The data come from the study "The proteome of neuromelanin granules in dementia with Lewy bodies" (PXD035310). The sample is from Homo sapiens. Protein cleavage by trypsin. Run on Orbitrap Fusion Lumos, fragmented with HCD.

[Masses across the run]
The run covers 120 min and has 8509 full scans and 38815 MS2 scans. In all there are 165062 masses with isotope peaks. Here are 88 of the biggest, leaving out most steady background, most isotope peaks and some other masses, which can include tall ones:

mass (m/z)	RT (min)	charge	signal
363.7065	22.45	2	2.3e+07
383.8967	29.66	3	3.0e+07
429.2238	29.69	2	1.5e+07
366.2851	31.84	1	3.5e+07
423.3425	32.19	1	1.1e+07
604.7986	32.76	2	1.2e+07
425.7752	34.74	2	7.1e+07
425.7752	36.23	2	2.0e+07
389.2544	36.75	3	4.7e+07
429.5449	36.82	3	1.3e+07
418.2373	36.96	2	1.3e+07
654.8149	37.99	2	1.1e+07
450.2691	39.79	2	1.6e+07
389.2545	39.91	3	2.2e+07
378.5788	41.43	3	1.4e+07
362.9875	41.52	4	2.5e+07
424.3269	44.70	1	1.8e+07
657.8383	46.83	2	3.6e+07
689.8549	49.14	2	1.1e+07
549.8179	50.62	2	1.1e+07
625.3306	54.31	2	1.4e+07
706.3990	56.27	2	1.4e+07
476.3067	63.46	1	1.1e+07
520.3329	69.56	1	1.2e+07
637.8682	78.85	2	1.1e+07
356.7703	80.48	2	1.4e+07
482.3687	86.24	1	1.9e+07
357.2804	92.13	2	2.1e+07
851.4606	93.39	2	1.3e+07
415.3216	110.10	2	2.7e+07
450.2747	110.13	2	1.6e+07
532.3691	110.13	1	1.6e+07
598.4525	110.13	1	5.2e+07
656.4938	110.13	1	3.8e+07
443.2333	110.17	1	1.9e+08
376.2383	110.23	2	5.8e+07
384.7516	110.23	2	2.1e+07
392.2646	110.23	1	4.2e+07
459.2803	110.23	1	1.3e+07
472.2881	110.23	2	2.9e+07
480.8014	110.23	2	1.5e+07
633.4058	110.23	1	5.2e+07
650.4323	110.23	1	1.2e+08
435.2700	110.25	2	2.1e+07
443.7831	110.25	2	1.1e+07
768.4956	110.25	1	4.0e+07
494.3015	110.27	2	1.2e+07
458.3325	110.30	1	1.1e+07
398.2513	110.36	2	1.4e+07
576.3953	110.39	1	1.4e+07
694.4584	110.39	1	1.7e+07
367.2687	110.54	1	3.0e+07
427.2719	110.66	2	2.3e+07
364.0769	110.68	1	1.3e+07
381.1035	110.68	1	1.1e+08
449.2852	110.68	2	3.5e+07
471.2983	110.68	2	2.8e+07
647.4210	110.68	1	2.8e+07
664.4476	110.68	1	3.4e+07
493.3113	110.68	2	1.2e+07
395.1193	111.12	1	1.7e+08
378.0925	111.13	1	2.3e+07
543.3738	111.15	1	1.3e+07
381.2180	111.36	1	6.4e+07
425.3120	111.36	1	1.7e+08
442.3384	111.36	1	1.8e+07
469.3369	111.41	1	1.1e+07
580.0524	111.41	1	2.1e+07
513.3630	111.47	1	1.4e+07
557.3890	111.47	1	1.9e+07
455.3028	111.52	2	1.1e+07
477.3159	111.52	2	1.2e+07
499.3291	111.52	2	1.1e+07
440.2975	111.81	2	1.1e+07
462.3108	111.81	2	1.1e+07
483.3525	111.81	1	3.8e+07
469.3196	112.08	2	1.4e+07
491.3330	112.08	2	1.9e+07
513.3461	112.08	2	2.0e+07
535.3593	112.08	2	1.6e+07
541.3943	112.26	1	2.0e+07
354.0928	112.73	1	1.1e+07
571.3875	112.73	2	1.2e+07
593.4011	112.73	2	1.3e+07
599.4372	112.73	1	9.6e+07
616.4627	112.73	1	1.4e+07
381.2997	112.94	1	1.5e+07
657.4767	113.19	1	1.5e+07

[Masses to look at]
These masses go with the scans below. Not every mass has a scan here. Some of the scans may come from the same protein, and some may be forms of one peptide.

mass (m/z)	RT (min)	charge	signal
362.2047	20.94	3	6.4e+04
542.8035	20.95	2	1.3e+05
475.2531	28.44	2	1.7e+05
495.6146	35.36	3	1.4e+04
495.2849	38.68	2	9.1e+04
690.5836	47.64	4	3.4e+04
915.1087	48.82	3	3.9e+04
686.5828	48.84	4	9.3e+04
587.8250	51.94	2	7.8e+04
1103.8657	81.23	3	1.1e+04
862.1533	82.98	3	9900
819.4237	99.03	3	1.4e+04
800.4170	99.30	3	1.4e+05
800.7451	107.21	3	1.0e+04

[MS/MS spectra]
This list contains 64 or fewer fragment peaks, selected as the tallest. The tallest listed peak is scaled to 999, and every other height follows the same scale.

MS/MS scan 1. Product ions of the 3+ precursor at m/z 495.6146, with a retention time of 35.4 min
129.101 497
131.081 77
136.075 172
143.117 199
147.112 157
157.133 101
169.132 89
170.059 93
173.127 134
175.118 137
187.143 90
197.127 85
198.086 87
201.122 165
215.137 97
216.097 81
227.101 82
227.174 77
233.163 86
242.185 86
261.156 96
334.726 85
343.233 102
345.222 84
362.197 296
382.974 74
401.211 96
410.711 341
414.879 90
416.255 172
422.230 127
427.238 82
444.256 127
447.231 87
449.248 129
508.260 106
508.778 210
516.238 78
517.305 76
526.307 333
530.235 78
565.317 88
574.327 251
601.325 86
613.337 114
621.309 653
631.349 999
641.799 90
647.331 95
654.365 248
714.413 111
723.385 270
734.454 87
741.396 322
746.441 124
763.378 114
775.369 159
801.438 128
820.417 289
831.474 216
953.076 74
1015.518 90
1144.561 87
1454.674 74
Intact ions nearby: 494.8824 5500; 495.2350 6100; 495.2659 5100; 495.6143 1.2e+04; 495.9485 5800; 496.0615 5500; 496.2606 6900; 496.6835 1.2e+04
Labelled peaks: 631.349 [y7], 526.307 [b5], 741.396 [b7], 362.197 [b7-H2O 2+], 723.385 [b7-H2O], 574.327 [y6], 654.365 [b6], 416.255 [y4], 175.118 [y1], 613.337 [y7-H2O], 198.086 [internal GGT-H2O], 427.238 [b4], 216.097 [internal GGT], 517.305 [y5]
Peptide call: [Carbamidomethyl]-RVGGVQSLGGTGALR (60%)
From: Aspartate aminotransferase, cytoplasmic (GOT1, P17174), if the peptide is right

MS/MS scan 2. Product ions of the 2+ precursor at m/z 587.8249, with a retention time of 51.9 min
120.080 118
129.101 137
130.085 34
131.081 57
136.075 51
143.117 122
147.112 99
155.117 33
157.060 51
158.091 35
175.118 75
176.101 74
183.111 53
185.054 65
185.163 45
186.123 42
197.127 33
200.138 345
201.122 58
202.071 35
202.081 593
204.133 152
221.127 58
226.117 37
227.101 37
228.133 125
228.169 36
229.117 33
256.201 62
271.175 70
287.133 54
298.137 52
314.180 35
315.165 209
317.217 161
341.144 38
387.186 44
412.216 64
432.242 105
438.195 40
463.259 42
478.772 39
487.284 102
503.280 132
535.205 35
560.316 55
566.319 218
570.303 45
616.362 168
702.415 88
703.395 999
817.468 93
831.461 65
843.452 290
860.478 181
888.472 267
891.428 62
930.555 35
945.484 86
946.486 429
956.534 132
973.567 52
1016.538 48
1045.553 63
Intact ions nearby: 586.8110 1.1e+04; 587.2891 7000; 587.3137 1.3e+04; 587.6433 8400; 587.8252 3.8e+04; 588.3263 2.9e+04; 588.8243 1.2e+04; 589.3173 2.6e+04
Labelled peaks: 703.395 [y7], 202.081 [b2], 200.138 [internal NL-CO], 843.452 [y8-NH3], 315.165 [b3], 860.478 [y8], 616.362 [y6], 317.217 [y3], 204.133 [y2], 129.101 [y1-H2O], 956.534 [y9-NH3], 503.280 [y5], 228.133 [internal NL], 432.242 [y4], 487.284 [y9 2+], 147.112 [y1], 271.175 [internal LR[Deamidated]], 185.054 [b2-NH3], 201.122 [internal SL], 183.111 [internal SL-H2O], 973.567 [y9], 298.137 [b3-NH3], 387.186 [internal SLAD], 186.123 [y2-H2O], 478.772 [y9-NH3 2+], 130.085 [y1-NH3], 229.117 [internal DI]
Peptide call: SNLR[Deamidated]SLADIGK (90%)
From: Electrogenic sodium bicarbonate cotransporter 1 (SLC4A4, Q9Y6R1)

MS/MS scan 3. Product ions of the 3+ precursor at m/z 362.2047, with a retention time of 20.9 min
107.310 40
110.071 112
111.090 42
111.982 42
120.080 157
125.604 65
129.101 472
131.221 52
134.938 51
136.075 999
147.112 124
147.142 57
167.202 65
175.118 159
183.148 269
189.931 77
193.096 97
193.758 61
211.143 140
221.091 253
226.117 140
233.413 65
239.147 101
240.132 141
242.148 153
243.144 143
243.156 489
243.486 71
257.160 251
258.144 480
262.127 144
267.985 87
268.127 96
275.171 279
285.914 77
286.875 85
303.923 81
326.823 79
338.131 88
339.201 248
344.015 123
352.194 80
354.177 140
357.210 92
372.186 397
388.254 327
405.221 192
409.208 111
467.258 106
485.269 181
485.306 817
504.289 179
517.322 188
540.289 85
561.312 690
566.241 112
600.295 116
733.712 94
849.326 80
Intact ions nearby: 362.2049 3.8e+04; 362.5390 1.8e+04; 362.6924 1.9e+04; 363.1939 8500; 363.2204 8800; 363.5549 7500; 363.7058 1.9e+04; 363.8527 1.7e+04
Labelled peaks: 485.306 [y4], 243.156 [y4 2+], 258.144 [y2-NH3], 129.101 [y1-H2O], 372.186 [b3], 388.254 [y3], 275.171 [y2], 257.160 [y2-H2O], 339.201 [internal PIQ], 485.269 [b4], 243.144 [b2], 226.117 [b2-NH3], 354.177 [b3-H2O], 147.112 [y1], 600.295 [b5], 467.258 [b4-H2O], 357.210 [y6 2+]
Peptide call: NKELDPIQK (99%)
From: ATP synthase peripheral stalk subunit F6, mitochondrial (ATP5PF, P18859)

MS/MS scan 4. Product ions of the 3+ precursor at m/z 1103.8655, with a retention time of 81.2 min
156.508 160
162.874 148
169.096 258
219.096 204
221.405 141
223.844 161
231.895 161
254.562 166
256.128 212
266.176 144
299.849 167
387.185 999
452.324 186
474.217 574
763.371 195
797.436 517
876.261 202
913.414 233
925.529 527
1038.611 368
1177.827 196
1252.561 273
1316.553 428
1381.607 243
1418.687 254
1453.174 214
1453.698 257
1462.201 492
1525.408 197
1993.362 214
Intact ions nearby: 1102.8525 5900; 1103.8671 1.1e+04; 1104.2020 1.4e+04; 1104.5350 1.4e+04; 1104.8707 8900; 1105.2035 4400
Labelled peaks: 387.185 [y4], 474.217 [y5], 925.529 [y9], 797.436 [y8], 1462.201 [b27 2+], 1038.611 [y10], 1252.561 [b11], 169.096 [internal PA], 1418.687 [b26 2+], 1381.607 [b12], 256.128 [internal SPA], 219.096 [y2], 452.324 [internal ILKP]
Peptide call: ISENYSDKSDIENADESSSSILKPLISPAAE (90%)
From: Electrogenic sodium bicarbonate cotransporter 1 (SLC4A4, Q9Y6R1)

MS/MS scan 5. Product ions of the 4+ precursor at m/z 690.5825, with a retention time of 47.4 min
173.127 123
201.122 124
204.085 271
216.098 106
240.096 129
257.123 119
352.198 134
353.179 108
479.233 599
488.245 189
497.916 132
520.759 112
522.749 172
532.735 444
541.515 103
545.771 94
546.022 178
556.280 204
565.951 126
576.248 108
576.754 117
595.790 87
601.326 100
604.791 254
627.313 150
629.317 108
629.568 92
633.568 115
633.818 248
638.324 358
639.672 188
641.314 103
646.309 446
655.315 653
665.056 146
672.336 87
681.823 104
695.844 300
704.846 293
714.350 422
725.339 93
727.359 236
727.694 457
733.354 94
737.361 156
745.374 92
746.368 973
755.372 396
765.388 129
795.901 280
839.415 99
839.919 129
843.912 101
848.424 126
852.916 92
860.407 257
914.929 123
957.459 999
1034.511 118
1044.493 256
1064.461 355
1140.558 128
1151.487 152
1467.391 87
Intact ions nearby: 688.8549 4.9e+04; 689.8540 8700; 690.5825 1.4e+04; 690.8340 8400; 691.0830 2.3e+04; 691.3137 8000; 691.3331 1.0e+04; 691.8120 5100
Labelled peaks: 655.315 [b12 2+], 727.694 [b21 3+], 646.309 [b12-H2O 2+], 532.735 [y11 2+], 755.372 [b14 2+], 1064.461 [y11], 695.844 [b13-H2O 2+], 704.846 [b13 2+], 795.901 [b15-H2O 2+], 604.791 [b11 2+], 1151.487 [y12], 839.919 [b16-NH3 2+], 565.951 [b16 3+], 848.424 [b16 2+], 201.122 [internal TV], 173.127 [internal TV-CO], 576.754 [y12 2+ isotope], 576.248 [y12 2+], 216.098 [b2], 839.415 [b16-H2O 2+], 595.790 [b11-H2O 2+]
Peptide call: TNHIGHTGYLNTVTVSP[Oxidation]DGSLC[Carbamidomethyl]ASGGK (35%)
From: Small ribosomal subunit protein RACK1 (RACK1, P63244), if the peptide is right

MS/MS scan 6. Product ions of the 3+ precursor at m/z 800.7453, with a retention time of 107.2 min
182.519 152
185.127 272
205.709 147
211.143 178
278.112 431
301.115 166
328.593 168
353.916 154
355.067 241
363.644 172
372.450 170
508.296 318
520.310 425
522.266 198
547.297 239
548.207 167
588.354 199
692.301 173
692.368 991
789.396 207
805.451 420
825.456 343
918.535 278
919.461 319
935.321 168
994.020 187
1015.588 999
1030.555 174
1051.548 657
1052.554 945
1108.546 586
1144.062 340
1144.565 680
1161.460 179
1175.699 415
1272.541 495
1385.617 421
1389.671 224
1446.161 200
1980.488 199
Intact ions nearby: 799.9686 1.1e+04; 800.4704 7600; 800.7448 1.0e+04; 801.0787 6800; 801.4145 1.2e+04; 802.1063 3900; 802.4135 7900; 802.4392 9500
Labelled peaks: 1015.588 [y9], 692.368 [y6], 1144.565 [y20 2+ isotope], 1108.546 [y19 2+], 1272.541 [b11], 1385.617 [b12], 805.451 [y7], 1144.062 [y20 2+], 508.296 [y9 2+], 918.535 [y8], 185.127 [b2], 522.266 [y4], 994.020 [y17 2+], 211.143 [internal LP], 301.115 [internal AND]
Peptide call: IANDN[Deamidated]SLNHEYLPILGLAEFR (45%) or IANDNSLN[Deamidated]HEYLPILGLAEFR (40%) or IAN[Deamidated]DNSLNHEYLPILGLAEFR (10%)
These differ only in where the modification sits.
From: Aspartate aminotransferase, cytoplasmic (GOT1, P17174)

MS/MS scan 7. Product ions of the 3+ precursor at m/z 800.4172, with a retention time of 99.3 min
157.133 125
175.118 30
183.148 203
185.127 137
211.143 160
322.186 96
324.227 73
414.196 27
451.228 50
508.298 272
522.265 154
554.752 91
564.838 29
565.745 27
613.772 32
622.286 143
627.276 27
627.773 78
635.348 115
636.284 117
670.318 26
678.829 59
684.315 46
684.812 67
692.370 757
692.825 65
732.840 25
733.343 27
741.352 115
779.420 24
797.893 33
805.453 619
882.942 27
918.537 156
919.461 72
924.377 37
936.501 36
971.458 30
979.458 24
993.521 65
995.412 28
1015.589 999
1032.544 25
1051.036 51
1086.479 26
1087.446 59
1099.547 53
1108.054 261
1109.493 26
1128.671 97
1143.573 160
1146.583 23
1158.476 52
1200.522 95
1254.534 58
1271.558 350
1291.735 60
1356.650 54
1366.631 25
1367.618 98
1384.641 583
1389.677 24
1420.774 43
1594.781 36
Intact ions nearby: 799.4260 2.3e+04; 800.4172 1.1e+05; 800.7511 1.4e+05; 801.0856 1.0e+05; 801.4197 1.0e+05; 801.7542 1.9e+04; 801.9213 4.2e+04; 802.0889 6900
Labelled peaks: 1015.589 [y9], 692.370 [y6], 805.453 [y7], 1384.641 [b12], 1271.558 [b11], 508.298 [y9 2+], 1108.054 [y19 2+], 183.148 [internal LP-CO], 1143.573 [y20 2+], 211.143 [internal LP], 918.537 [y8], 522.265 [y4], 185.127 [b2], 157.133 [a2], 636.284 [b11 2+], 635.348 [y5], 741.352 [b13 2+], 1367.618 [b12-NH3], 1128.671 [y10], 322.186 [y2], 554.752 [b10 2+], 627.773 [b11-NH3 2+], 324.227 [internal LPI], 684.812 [b12-NH3 2+ isotope], 692.825 [b12 2+], 993.521 [y17 2+], 1291.735 [y11], 1254.534 [b11-NH3], 1356.650 [a12], 1099.547 [y19-NH3 2+], 1051.036 [y18 2+], 451.228 [y3], 684.315 [b12-NH3 2+], 1420.774 [y12], 1594.781 [b14], 936.501 [y16 2+], 797.893 [b14 2+], 175.118 [y1], 564.838 [y10 2+], 414.196 [b4], 882.942 [b16 2+], 733.343 [b13-NH3 2+ isotope], 627.276 [b11-H2O 2+], 1366.631 [b12-H2O], 732.840 [b13-NH3 2+], 779.420 [y13 2+], 979.458 [b9]
Peptide call: IANDNSLNHEYLPILGLAEFR (99%)
From: Aspartate aminotransferase, cytoplasmic (GOT1, P17174)

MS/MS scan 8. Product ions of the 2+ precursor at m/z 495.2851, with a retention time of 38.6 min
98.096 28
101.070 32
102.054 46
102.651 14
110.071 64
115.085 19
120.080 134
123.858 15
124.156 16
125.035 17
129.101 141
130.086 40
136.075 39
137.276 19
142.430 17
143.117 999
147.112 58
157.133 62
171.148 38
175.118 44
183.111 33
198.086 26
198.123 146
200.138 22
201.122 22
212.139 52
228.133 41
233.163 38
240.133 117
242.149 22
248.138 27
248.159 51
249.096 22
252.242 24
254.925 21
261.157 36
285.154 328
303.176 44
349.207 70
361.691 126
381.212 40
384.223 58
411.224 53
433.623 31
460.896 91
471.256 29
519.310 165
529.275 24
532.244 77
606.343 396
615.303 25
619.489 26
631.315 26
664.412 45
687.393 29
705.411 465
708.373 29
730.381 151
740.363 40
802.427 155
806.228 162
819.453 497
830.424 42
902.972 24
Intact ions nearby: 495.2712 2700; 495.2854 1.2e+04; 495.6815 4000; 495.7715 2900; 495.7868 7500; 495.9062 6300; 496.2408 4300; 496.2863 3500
Labelled peaks: 143.117 [a1], 819.453 [y8], 705.411 [y7], 606.343 [y6], 285.154 [b2], 519.310 [y5], 802.427 [y8-NH3], 129.101 [y1-H2O], 349.207 [y3], 384.223 [b3], 147.112 [y1], 248.159 [y2], 130.086 [y1-NH3], 471.256 [b4]
Peptide call: [Carbamidomethyl]-INVSGLTTK (85%)
From: Aspartate aminotransferase, cytoplasmic (GOT1, P17174)

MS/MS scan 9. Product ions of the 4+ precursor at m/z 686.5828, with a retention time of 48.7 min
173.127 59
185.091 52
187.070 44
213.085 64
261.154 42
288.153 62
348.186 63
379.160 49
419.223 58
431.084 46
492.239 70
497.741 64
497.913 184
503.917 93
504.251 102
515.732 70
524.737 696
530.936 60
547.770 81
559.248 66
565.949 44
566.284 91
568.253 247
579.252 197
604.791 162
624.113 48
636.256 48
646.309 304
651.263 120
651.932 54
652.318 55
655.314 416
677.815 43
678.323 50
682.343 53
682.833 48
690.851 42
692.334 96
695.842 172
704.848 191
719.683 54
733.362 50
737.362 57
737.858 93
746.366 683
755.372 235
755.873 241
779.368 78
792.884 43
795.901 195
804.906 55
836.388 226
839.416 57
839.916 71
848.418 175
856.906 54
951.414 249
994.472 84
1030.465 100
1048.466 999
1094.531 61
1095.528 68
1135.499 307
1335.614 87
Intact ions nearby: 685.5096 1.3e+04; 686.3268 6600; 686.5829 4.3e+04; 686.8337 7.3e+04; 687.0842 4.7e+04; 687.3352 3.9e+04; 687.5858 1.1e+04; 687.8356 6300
Labelled peaks: 1048.466 [y11], 524.737 [y11 2+], 746.366 [b14-H2O 2+], 655.314 [b12 2+], 1135.499 [y12], 646.309 [b12-H2O 2+], 951.414 [y10], 568.253 [y12 2+], 755.873 [b14 2+ isotope], 755.372 [b14 2+], 836.388 [y9], 579.252 [y6], 795.901 [b15-H2O 2+], 704.848 [b13 2+], 848.418 [b16 2+], 695.842 [b13-H2O 2+], 604.791 [b11 2+], 504.251 [b14 3+ isotope], 1030.465 [y11-H2O], 692.334 [y7], 503.917 [b14 3+], 1335.614 [y14], 547.770 [b10 2+], 779.368 [y8], 839.916 [b16-H2O 2+ isotope], 492.239 [internal YLNT], 515.732 [y11-H2O 2+], 1095.528 [b10 isotope], 559.248 [y12-H2O 2+], 213.085 [internal PD], 348.186 [y4], 288.153 [internal TVS], 1094.531 [b10], 419.223 [y5], 839.416 [b16-H2O 2+], 804.906 [b15 2+], 185.091 [internal SP], 565.949 [b16 3+], 261.154 [y3]
Peptide call: TNHIGHTGYLNTVTVSPDGSLC[Carbamidomethyl]ASGGK (99%)
From: Small ribosomal subunit protein RACK1 (RACK1, P63244)

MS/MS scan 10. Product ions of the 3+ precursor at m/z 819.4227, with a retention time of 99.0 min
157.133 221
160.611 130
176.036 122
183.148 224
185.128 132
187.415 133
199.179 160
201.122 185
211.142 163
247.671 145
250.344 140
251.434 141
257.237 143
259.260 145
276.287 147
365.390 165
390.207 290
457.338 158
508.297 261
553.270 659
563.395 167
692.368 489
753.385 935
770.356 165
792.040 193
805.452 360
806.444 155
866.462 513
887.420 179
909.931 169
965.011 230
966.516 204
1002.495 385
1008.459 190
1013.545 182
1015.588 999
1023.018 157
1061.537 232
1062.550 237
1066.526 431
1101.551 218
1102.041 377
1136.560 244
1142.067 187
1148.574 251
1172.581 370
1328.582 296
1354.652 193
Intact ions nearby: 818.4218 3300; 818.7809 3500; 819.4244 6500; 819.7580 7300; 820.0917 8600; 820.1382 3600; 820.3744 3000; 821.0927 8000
Labelled peaks: 1015.588 [y9], 692.368 [y6], 805.452 [y7], 1328.582 [b11], 508.297 [y9 2+], 1136.560 [y19 2+], 965.011 [y16 2+], 157.133 [a2], 185.128 [b2]
Peptide call: IANDNSLNH[Carbamidomethyl]EYLPILGLAEFR (30%) or IANDNSLNHE[Carbamidomethyl]YLPILGLAEFR (5%)
These differ only in where the modification sits.
From: Aspartate aminotransferase, cytoplasmic (GOT1, P17174), if the peptide is right

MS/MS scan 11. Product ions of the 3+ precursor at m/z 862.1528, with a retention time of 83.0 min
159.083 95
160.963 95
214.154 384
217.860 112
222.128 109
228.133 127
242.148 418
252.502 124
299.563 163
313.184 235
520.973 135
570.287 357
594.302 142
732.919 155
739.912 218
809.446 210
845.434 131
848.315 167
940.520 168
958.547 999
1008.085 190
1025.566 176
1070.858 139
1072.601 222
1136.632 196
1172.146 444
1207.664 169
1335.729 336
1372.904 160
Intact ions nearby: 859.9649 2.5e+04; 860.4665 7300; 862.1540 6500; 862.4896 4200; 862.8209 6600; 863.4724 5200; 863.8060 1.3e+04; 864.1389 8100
Labelled peaks: 958.547 [y17 2+], 1172.146 [y21 2+], 242.148 [b2], 214.154 [a2], 570.287 [b5], 1335.729 [y12], 313.184 [b3], 1072.601 [y19 2+], 1136.632 [y20 2+], 1008.085 [y18 2+], 1025.566 [y9], 1207.664 [y22 2+]
Peptide call: [Carbamidomethyl]-IAAQEVPIEIKPVNPSPLSQLQR (35%)
From: Acyl-coenzyme A thioesterase 8 (ACOT8, O14734), if the peptide is right

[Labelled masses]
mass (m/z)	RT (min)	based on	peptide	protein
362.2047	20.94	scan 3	NKELDPIQK	ATP5PF
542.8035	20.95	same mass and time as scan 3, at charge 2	NKELDPIQK	ATP5PF
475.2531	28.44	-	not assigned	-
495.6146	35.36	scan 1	[Carbamidomethyl]-RVGGVQSLGGTGALR (uncertain)	GOT1, if the peptide is right
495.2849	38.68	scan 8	[Carbamidomethyl]-INVSGLTTK	GOT1
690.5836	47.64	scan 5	TNHIGHTGYLNTVTVSP[Oxidation]DGSLC[Carbamidomethyl]ASGGK (only a guess)	RACK1, if the peptide is right
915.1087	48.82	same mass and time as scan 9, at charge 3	TNHIGHTGYLNTVTVSPDGSLC[Carbamidomethyl]ASGGK	RACK1
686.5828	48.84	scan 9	TNHIGHTGYLNTVTVSPDGSLC[Carbamidomethyl]ASGGK	RACK1
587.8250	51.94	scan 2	SNLR[Deamidated]SLADIGK	SLC4A4
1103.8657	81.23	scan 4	ISENYSDKSDIENADESSSSILKPLISPAAE	SLC4A4
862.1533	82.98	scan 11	[Carbamidomethyl]-IAAQEVPIEIKPVNPSPLSQLQR (only a guess)	ACOT8, if the peptide is right
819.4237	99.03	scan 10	IANDNSLNH[Carbamidomethyl]EYLPILGLAEFR (only a guess)	GOT1, if the peptide is right
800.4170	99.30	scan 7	IANDNSLNHEYLPILGLAEFR	GOT1
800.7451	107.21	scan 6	IANDN[Deamidated]SLNHEYLPILGLAEFR (site uncertain)	GOT1

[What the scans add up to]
- Scans 2 and 4: 2 peptides of Electrogenic sodium bicarbonate cotransporter 1 (SLC4A4, Q9Y6R1). These scans cover residues 60-90 and 219-229 of its 1079 residues.
- Scans 6, 7 and 8: 2 peptides of Aspartate aminotransferase, cytoplasmic (GOT1, P17174). These scans cover residues 61-81 and 388-396 of its 413 residues. Scans 1 and 10 may belong here too.